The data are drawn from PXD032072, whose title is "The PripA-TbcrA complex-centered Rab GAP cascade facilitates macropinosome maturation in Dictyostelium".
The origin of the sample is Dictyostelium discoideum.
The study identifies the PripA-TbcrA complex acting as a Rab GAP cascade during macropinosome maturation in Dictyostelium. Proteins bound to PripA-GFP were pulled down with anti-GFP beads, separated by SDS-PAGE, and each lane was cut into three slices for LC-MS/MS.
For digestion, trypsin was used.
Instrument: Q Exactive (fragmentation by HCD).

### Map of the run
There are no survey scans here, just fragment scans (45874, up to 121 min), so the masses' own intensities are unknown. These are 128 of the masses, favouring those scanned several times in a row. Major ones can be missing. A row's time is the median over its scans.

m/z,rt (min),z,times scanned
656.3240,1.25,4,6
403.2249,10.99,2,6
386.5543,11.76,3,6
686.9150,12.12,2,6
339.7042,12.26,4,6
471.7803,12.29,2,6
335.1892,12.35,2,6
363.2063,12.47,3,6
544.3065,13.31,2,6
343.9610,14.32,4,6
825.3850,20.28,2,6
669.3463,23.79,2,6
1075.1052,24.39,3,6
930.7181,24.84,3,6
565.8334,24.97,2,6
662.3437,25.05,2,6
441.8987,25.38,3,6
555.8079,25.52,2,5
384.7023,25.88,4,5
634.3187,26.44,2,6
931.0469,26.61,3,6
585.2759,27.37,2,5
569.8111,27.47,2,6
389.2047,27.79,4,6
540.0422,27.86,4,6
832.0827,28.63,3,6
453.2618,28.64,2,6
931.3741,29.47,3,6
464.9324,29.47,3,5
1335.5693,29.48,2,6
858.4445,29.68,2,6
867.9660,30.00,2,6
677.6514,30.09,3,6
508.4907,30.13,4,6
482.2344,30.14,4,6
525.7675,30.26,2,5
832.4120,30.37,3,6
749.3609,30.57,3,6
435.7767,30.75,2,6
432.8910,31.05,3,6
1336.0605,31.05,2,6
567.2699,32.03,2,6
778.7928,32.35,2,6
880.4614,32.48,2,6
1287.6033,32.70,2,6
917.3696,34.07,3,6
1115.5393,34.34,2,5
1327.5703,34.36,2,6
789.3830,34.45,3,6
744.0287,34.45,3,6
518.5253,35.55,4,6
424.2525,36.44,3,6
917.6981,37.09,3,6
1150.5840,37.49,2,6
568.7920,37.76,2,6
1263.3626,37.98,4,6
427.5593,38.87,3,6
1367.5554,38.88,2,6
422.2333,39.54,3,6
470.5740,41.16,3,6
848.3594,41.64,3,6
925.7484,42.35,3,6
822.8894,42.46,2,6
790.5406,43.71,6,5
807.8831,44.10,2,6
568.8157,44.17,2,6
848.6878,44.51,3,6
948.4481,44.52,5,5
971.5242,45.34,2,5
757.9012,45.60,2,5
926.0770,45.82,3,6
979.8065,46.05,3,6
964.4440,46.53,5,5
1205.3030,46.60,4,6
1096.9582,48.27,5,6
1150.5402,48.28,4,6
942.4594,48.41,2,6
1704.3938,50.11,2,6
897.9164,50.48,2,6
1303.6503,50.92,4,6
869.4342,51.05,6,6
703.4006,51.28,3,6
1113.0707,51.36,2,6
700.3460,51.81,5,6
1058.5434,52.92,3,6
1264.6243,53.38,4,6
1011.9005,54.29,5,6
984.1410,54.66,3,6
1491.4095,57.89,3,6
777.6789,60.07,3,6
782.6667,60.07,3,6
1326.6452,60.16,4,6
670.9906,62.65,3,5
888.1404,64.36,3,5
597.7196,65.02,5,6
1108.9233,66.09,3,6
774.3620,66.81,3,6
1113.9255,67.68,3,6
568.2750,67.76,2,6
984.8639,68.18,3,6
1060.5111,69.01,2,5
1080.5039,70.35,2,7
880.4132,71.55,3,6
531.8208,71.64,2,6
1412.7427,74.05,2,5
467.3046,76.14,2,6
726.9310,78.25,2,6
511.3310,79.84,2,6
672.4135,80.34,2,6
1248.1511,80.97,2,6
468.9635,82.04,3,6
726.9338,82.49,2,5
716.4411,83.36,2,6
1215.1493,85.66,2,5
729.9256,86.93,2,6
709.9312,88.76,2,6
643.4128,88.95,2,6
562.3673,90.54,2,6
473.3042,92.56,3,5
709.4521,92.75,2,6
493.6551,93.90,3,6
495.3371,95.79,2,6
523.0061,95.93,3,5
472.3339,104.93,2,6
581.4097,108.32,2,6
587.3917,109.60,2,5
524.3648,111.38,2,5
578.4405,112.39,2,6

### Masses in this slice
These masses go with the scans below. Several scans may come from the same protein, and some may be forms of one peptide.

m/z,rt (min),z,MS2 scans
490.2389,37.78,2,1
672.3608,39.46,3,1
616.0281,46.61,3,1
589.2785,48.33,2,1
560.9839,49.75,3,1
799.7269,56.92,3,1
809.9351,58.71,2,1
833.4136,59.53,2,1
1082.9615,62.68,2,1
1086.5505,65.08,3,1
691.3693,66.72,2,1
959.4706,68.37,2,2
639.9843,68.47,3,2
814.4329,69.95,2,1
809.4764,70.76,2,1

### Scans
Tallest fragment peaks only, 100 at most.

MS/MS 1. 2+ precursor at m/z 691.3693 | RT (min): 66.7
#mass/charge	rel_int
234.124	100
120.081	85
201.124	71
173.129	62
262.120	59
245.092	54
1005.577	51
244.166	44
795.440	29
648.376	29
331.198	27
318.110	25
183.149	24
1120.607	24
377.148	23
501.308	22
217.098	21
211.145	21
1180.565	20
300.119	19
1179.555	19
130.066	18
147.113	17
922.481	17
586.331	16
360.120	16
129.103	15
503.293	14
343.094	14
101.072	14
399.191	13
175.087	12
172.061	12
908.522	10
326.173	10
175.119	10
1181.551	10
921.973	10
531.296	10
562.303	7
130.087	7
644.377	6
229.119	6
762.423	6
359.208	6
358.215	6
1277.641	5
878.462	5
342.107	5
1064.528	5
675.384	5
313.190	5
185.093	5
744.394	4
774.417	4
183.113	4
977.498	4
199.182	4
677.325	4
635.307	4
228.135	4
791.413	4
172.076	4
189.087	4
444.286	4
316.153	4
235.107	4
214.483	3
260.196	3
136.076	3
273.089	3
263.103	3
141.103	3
What it could be:
  NFDPLFFGISPK	99%
Source protein: Probable polyketide synthase 16 (pks16, Q869W9) (or a close relative)
Annotation: 234.124 a2, 120.081 imm. F, 201.124 int. IS, 173.129 int. IS-CO, 262.120 b2, 245.092 b2-NH3, 1005.577 y9, 244.166 y2, 795.440 y7, 648.376 y6, 331.198 y3, 183.149 int. PL-CO, 1120.607 y10, 377.148 b3, 501.308 y5, 211.145 int. PL, 147.113 y1, 360.120 b3-NH3, 129.103 y1-H2O, 503.293 y9++, 908.522 y8, 326.173 int. DPL, 562.303 int. PLFFG, 130.087 y1-NH3, 358.215 int. PLF, 675.384 int. PLFFGI, 313.190 y3-H2O, 185.093 int. SP, 183.113 int. IS-H2O, 444.286 y4, 235.107 int. FD-CO, 263.103 int. FD

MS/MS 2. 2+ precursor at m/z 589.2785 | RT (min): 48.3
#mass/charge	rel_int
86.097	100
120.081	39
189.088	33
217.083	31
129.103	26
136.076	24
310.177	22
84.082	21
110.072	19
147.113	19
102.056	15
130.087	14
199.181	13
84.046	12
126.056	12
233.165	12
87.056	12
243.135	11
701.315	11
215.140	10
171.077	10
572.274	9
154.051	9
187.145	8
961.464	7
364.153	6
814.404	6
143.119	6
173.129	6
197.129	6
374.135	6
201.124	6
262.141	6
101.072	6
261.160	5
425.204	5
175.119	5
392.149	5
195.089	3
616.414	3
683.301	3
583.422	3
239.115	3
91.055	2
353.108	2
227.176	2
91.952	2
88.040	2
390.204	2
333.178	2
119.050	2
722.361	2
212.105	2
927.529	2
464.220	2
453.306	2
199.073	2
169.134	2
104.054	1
What it could be:
  SEFIEFDYK	99%
Source protein: Probable polyketide synthase 16 (pks16, Q869W9) (or a close relative)
Annotation: 86.097 imm. L/I, 120.081 imm. F, 189.088 a2, 217.083 b2, 129.103 y1-H2O, 136.076 imm. Y, 310.177 y2, 84.082 imm. K-NH3, 147.113 y1, 102.056 imm. E, 130.087 y1-NH3, 84.046 imm. E-H2O, 233.165 int. FI-CO, 243.135 int. IE, 701.315 y5, 215.140 int. IE-CO, 572.274 y4, 961.464 y7, 364.153 b3, 814.404 y6, 374.135 int. EFD-H2O, 261.160 int. FI, 425.204 y3, 392.149 int. EFD, 683.301 y5-H2O, 88.040 imm. D, 390.204 int. EFI, 199.073 b2-H2O

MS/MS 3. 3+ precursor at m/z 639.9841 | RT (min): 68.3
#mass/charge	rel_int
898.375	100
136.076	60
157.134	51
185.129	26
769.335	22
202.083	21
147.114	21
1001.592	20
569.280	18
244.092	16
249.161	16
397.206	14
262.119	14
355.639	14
What it could be:
  AISNIFNFIEENESYK	90%
Source protein: Probable polyketide synthase 16 (pks16, Q869W9) (or a close relative)
Annotation: 898.375 y7, 136.076 imm. Y, 157.134 a2, 185.129 b2, 769.335 y6, 202.083 int. SN, 147.114 y1, 244.092 int. EN, 397.206 y3, 262.119 int. FN

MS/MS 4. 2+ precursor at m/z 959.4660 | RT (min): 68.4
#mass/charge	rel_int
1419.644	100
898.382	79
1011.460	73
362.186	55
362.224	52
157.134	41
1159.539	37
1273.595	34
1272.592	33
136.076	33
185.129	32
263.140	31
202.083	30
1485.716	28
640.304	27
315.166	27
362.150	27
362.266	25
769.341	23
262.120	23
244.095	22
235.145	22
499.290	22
The same neutral mass as scan 3, at another charge and at about the same time. Recurring here: scan 3's b2, y6 and y7.
What it could be:
  AISNIFNFIEENESYK	90%
Source protein: Probable polyketide synthase 16 (pks16, Q869W9) (or a close relative)
Annotation: 1419.644 y11, 898.382 y7, 1011.460 y8, 157.134 a2, 1273.595 y10 isotope, 1272.592 y10, 136.076 imm. Y, 185.129 b2, 202.083 int. SN, 640.304 y5, 315.166 int. ISN, 769.341 y6, 262.120 int. FN, 244.095 int. EN, 499.290 b5

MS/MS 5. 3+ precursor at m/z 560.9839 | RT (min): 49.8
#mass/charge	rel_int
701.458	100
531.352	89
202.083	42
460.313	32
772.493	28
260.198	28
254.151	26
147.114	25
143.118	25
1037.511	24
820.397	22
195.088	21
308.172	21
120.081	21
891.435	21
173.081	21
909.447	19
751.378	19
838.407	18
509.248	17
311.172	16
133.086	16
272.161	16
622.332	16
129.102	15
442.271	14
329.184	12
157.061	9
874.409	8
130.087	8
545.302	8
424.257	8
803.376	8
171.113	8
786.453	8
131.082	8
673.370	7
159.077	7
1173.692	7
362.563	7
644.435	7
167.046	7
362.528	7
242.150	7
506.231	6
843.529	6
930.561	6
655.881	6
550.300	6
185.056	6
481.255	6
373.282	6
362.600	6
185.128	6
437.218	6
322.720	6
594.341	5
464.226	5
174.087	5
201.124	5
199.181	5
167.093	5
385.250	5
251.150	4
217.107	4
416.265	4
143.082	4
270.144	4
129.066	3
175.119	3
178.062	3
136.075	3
What it could be:
  SNIGHLESAAGIASLIK	99%
Source protein: Probable polyketide synthase 16 (pks16, Q869W9) (or a close relative)
Annotation: 701.458 y7, 531.352 y5, 202.083 b2, 460.313 y4, 772.493 y8, 260.198 y2, 254.151 int. IAS-H2O, 147.114 y1, 143.118 int. IG-CO, 1037.511 b11, 820.397 b8-H2O, 195.088 int. GH, 308.172 int. IGH, 891.435 b9-H2O, 909.447 b9, 751.378 b7, 838.407 b8, 509.248 b5, 272.161 int. IAS, 622.332 b6, 129.102 y1-H2O, 329.184 int. GIAS, 130.087 y1-NH3, 171.113 int. IG, 131.082 int. SA-CO, 159.077 int. SA, 644.435 y6, 242.150 int. AGI, 843.529 y9, 930.561 y10, 185.056 b2-NH3, 481.255 a5, 373.282 y3, 185.128 int. IA, 437.218 int. GHLE, 322.720 y6++, 594.341 a6, 174.087 a2, 201.124 int. SL, 167.093 int. GH-CO, 251.150 int. HL, 143.082 int. AA, 129.066 int. AG

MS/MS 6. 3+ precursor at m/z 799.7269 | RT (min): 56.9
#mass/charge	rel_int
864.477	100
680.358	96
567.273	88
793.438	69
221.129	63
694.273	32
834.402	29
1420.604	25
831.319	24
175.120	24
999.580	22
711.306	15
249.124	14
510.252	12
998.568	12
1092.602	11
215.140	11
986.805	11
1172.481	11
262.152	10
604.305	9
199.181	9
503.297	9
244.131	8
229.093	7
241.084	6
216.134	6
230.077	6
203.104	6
What it could be:
  TFNNIKDENNDDIAIIGMGFR	99%
Source protein: Probable polyketide synthase 16 (pks16, Q869W9) (or a close relative)
Annotation: 864.477 y8, 680.358 y6, 567.273 y5, 793.438 y7, 221.129 a2, 1420.604 b12, 175.120 y1, 249.124 b2, 510.252 y4, 1092.602 y10, 244.131 int. KD, 229.093 int. NN, 216.134 int. KD-CO, 230.077 int. ND

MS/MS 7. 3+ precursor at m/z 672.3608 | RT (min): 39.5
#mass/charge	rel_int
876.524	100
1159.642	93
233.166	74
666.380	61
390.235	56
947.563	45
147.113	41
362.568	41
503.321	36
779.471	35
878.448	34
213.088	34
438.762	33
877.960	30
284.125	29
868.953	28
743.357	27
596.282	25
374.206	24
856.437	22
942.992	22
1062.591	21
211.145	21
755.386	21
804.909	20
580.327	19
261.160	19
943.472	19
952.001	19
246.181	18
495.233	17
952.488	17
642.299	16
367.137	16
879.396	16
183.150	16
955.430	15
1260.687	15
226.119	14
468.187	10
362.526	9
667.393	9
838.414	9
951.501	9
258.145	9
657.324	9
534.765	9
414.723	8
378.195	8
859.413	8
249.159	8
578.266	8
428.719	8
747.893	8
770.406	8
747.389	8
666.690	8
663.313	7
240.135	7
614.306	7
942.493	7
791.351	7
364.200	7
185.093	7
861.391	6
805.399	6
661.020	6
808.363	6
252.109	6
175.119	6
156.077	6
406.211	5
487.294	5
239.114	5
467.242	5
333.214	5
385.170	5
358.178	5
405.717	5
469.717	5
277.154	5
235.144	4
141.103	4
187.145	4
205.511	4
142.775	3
What it could be:
  IFKDNHTPDAPLYIGSVK	99%
Source protein: Probable polyketide synthase 16 (pks16, Q869W9) (or a close relative)
Annotation: 876.524 y8, 1159.642 y11, 233.166 a2, 666.380 y6, 390.235 y4, 947.563 y9, 147.113 y1, 503.321 y5, 779.471 y7, 213.088 int. PD, 438.762 y8++, 877.960 y16++, 284.125 int. PDA, 868.953 y16-H2O++, 374.206 int. PLY, 856.437 b7, 942.992 y17-NH3++, 1062.591 y10, 211.145 int. PL, 755.386 b6, 804.909 b14-NH3++, 580.327 y11++, 261.160 b2, 952.001 y17++ isotope, 246.181 y2, 495.233 int. KDNH, 367.137 int. DNH, 183.150 int. PL-CO, 1260.687 y12, 468.187 int. DNHT, 838.414 b7-H2O, 951.501 y17++, 258.145 int. IGS, 657.324 int. PDAPLY, 534.765 b9++, 378.195 b6++, 249.159 int. LY-CO, 428.719 b7++, 747.893 y14-NH3++, 747.389 y14-H2O++, 666.690 parent-NH3+++, 240.135 int. IGS-H2O, 942.493 y17-H2O++, 185.093 int. PD-CO, 805.399 y15-NH3++, 252.109 int. NH, 487.294 int. PLYI, 239.114 int. HT, 333.214 y3, 385.170 int. TPDA, 277.154 int. LY

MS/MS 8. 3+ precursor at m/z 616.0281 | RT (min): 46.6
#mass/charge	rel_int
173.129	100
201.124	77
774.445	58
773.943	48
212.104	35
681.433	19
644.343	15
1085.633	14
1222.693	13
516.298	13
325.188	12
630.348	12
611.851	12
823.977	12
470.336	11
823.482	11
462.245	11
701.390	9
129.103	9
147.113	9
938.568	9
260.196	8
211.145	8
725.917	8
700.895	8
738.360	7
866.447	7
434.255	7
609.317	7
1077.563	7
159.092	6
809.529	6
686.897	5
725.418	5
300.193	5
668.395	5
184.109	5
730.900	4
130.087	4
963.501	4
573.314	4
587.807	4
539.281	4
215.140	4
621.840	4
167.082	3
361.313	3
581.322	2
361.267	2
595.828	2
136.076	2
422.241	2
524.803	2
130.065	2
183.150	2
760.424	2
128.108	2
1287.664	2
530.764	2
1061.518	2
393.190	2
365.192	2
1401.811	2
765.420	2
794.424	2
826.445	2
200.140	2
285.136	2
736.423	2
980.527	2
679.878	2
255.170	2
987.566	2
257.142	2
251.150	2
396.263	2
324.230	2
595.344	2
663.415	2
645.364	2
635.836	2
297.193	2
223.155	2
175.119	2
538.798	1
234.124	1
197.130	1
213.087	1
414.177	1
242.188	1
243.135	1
What it could be:
  SLVPNIHFEKPNPLIK	99%
Source protein: Probable polyketide synthase 16 (pks16, Q869W9) (or a close relative)
Annotation: 173.129 a2, 201.124 b2, 774.445 y13++ isotope, 773.943 y13++, 212.104 int. PN, 681.433 y6, 1085.633 y9, 1222.693 y10, 516.298 y13+++, 325.188 int. PNI, 611.851 y10++, 823.977 y14++ isotope, 470.336 y4, 823.482 y14++, 462.245 int. PNIH, 129.103 y1-H2O, 147.113 y1, 938.568 y8, 260.196 y2, 211.145 int. PL, 725.917 y12++ isotope, 738.360 int. PNIHFE, 609.317 int. PNIHF, 809.529 y7, 725.418 y12++, 300.193 b3, 668.395 y11++, 184.109 int. PN-CO, 130.087 y1-NH3, 422.241 int. PNPL, 183.150 int. PL-CO, 365.192 int. NIH, 765.420 y13-NH3++, 285.136 int. HF, 257.142 int. HF-CO, 251.150 int. IH, 324.230 int. PLI, 223.155 int. IH-CO, 197.130 int. VP, 414.177 int. HFE, 242.188 y2-H2O

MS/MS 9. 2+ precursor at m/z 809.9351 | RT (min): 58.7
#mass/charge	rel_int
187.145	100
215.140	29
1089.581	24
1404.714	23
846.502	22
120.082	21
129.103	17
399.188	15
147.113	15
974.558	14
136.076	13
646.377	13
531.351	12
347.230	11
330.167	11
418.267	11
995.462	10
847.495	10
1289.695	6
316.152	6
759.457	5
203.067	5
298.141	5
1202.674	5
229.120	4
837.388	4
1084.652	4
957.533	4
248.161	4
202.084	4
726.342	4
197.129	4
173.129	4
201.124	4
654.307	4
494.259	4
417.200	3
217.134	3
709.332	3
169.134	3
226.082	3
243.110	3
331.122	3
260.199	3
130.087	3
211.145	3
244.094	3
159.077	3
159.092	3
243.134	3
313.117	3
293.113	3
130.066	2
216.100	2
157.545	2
What it could be:
  TIDSLDQSIDLASLK	99%
Source protein: Probable polyketide synthase 16 (pks16, Q869W9)
Annotation: 187.145 a2, 215.140 b2, 1089.581 y10, 1404.714 y13, 846.502 y8, 129.103 y1-H2O, 399.188 b4-H2O, 147.113 y1, 974.558 y9, 646.377 y6, 531.351 y5, 347.230 y3, 330.167 b3, 418.267 y4, 1289.695 y12, 316.152 int. IDS, 759.457 y7, 203.067 int. DS, 298.141 int. IDS-H2O, 1202.674 y11, 229.120 int. ID, 957.533 y9-NH3, 197.129 b2-H2O, 173.129 int. SL-CO, 201.124 int. SL, 417.200 b4, 260.199 y2, 130.087 y1-NH3, 244.094 int. DQ, 159.077 int. AS, 216.100 int. QS

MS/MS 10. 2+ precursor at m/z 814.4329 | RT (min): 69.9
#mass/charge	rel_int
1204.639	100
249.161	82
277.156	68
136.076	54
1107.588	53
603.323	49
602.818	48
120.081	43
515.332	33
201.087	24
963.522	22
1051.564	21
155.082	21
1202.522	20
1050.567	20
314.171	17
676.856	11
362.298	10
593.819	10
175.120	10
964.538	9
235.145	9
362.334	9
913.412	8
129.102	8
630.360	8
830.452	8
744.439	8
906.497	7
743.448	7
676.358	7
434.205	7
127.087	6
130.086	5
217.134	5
What it could be:
  YLFPGSGYIDNILR	99%
Source protein: Probable polyketide synthase 16 (pks16, Q869W9) (or a close relative)
Annotation: 1204.639 y11, 249.161 a2, 277.156 b2, 136.076 imm. Y, 1107.588 y10, 603.323 y11++ isotope, 602.818 y11++, 120.081 imm. F, 515.332 y4, 963.522 y8, 1051.564 y9 isotope, 155.082 int. PG, 1050.567 y9, 676.856 y12++ isotope, 593.819 y11-H2O++, 175.120 y1, 630.360 y5, 743.448 y6, 676.358 y12++, 127.087 int. PG-CO

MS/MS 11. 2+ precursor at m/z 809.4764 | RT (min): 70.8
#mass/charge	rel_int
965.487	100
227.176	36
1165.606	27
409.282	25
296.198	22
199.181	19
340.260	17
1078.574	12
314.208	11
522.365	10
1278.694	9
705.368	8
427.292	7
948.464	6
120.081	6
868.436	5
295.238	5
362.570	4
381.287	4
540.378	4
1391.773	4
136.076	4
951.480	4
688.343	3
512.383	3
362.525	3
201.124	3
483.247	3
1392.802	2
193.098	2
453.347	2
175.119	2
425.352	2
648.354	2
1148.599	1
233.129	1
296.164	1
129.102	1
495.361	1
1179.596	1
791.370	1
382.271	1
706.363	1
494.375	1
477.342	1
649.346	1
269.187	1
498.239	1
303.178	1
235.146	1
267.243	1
What it could be:
  LLLLSLPYGPTFQR	99%
Source protein: Probable polyketide synthase 16 (pks16, Q869W9) (or a close relative)
Annotation: 965.487 y8, 227.176 b2, 1165.606 y10, 296.198 int. LLS-H2O, 199.181 a2, 340.260 b3, 1078.574 y9, 314.208 int. LLS, 522.365 b5-H2O, 1278.694 y11, 705.368 y6, 427.292 int. LLLS, 948.464 y8-NH3, 120.081 imm. F, 868.436 y7, 540.378 b5, 1391.773 y12, 136.076 imm. Y, 688.343 y6-NH3, 512.383 a5, 201.124 int. LS, 483.247 y8++, 453.347 b4, 175.119 y1, 425.352 a4, 648.354 y5, 303.178 y2

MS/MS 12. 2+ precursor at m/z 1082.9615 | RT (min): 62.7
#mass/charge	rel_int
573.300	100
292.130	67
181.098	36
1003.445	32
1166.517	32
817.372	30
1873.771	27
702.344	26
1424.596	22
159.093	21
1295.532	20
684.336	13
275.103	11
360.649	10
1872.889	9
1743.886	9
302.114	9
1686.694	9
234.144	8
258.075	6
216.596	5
What it could be:
  YQWDFEEYWDEPNQSK via the M+1 peak	99%
Source protein: Probable polyketide synthase 16 (pks16, Q869W9) (or a close relative)
Annotation: 573.300 y5, 292.130 b2, 1003.445 y8, 1166.517 y9, 817.372 y7, 702.344 y6, 1424.596 y11, 159.093 imm. W, 684.336 y6-H2O, 275.103 b2-NH3, 302.114 int. WD, 1686.694 y13, 234.144 y2

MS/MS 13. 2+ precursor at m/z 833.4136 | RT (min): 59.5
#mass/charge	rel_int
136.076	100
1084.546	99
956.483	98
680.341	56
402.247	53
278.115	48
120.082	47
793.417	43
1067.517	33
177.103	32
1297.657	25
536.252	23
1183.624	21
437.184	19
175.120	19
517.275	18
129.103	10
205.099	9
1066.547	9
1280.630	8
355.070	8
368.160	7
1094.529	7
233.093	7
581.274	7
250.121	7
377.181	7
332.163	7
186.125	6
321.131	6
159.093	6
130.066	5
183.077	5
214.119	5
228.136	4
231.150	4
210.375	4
What it could be:
  GFYNVQYIYDNLR via the M+1 peak	99%
Source protein: Probable polyketide synthase 16 (pks16, Q869W9) (or a close relative)
Annotation: 136.076 imm. Y, 1084.546 y8, 956.483 y7, 680.341 y5, 402.247 y3, 278.115 int. YN, 120.082 imm. F, 793.417 y6, 1067.517 y8-NH3, 177.103 a2, 1297.657 y10, 1183.624 y9, 175.120 y1, 517.275 y4, 205.099 b2, 1066.547 y8-H2O, 1280.630 y10-NH3, 368.160 b3, 581.274 b5, 250.121 int. YN-CO, 377.181 int. YNV, 186.125 int. NV-CO, 214.119 int. NV, 228.136 int. VQ

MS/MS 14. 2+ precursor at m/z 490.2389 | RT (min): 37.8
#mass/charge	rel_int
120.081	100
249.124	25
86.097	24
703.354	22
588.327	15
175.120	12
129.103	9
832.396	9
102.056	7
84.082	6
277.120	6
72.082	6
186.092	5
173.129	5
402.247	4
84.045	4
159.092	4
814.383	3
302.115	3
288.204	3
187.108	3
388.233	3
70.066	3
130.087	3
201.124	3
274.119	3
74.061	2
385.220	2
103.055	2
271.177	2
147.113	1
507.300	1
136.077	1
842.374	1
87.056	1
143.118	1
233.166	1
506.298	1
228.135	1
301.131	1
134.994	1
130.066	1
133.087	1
What it could be:
  FEDWNIR	99%
Source protein: Probable polyketide synthase 16 (pks16, Q869W9) (or a close relative)
Annotation: 120.081 imm. F, 249.124 a2, 86.097 imm. L/I, 703.354 y5, 588.327 y4, 175.120 y1, 832.396 y6, 102.056 imm. E, 277.120 b2, 402.247 y3, 84.045 imm. E-H2O, 159.092 imm. W, 814.383 y6-H2O, 302.115 int. DW, 288.204 y2, 274.119 int. DW-CO, 385.220 y3-NH3, 271.177 y2-NH3, 87.056 imm. N, 228.135 int. NI, 301.131 int. WN

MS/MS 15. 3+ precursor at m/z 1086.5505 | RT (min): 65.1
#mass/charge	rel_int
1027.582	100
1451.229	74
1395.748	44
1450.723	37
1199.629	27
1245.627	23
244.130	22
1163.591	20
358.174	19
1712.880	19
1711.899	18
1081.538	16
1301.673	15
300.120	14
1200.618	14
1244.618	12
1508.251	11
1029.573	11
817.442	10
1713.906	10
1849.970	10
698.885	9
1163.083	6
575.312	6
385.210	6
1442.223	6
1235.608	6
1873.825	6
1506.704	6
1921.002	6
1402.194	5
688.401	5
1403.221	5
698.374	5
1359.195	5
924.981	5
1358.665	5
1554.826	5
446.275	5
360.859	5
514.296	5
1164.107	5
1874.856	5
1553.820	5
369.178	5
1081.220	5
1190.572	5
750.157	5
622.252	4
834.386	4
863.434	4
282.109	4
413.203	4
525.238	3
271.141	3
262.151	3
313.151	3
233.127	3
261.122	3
What it could be:
  SGVNPSDIYYIEAHGTGTPVGDPIEIEAISR	99%
Source protein: Probable polyketide synthase 16 (pks16, Q869W9) (or a close relative)
Annotation: 1027.582 y9, 1451.229 y27++ isotope, 1395.748 y13, 1450.723 y27++, 1199.629 y11, 244.130 b3, 358.174 b4, 1711.899 y17, 1081.538 y21++, 300.120 int. PSD, 1244.618 y23++, 817.442 y7, 1163.083 y22++, 575.312 y5, 1442.223 y27-NH3++, 1235.608 y23-H2O++, 1402.194 y26++, 688.401 y6, 698.374 y13++, 924.981 y18++, 1358.665 y25++, 1554.826 y15 isotope, 446.275 y4, 514.296 y9++, 1553.820 y15, 369.178 int. PVGD, 282.109 int. PSD-H2O, 413.203 int. PSDI, 525.238 b6-NH3, 271.141 int. GVN, 262.151 y2

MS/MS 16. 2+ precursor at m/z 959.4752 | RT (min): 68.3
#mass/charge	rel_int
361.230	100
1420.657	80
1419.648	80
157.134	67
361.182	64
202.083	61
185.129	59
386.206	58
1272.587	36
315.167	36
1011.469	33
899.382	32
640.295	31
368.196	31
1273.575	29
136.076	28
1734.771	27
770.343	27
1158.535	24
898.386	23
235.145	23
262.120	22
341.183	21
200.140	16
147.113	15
Same neutral mass as scan 3, in a different charge state and at about the same time. Shared peaks include that scan's b2, y1 and y7.
What it could be:
  AISNIFNFIEENESYK	99%
Source protein: Probable polyketide synthase 16 (pks16, Q869W9) (or a close relative)
Annotation: 1420.657 y11 isotope, 1419.648 y11, 157.134 a2, 202.083 int. SN, 185.129 b2, 386.206 b4, 1272.587 y10, 315.167 int. ISN, 1011.469 y8, 640.295 y5, 368.196 b4-H2O, 136.076 imm. Y, 1158.535 y9, 898.386 y7, 262.120 int. FN, 147.113 y1

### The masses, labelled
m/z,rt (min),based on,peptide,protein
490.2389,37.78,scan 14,FEDWNIR,pks16 (or a close relative)
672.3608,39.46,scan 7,IFKDNHTPDAPLYIGSVK,pks16 (or a close relative)
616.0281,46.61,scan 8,SLVPNIHFEKPNPLIK,pks16 (or a close relative)
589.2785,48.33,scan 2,SEFIEFDYK,pks16 (or a close relative)
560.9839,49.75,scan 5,SNIGHLESAAGIASLIK,pks16 (or a close relative)
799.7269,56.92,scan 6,TFNNIKDENNDDIAIIGMGFR,pks16 (or a close relative)
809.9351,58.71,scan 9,TIDSLDQSIDLASLK,pks16
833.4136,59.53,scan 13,GFYNVQYIYDNLR via the M+1 peak,pks16 (or a close relative)
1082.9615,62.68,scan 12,YQWDFEEYWDEPNQSK via the M+1 peak,pks16 (or a close relative)
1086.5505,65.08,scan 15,SGVNPSDIYYIEAHGTGTPVGDPIEIEAISR,pks16 (or a close relative)
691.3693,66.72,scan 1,NFDPLFFGISPK,pks16 (or a close relative)
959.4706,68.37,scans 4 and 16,AISNIFNFIEENESYK,pks16 (or a close relative)
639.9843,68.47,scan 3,AISNIFNFIEENESYK,pks16 (or a close relative)
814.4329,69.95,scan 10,YLFPGSGYIDNILR,pks16 (or a close relative)
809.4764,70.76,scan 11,LLLLSLPYGPTFQR,pks16 (or a close relative)

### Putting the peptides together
- Scans 1, 2, 3, 4, 5, 6, 7, 8, 9, 10, 11, 12, 13, 14, 15 and 16: 14 peptides of Probable polyketide synthase 16 (pks16, Q869W9). These scans cover residues 2-22, 77-88, 303-368, 377-399, 785-797, 805-820, 914-929, 974-987, 1085-1098, 1279-1287 and 1313-1327 of its 2603 residues. 13 of the peptides could also come from a close relative.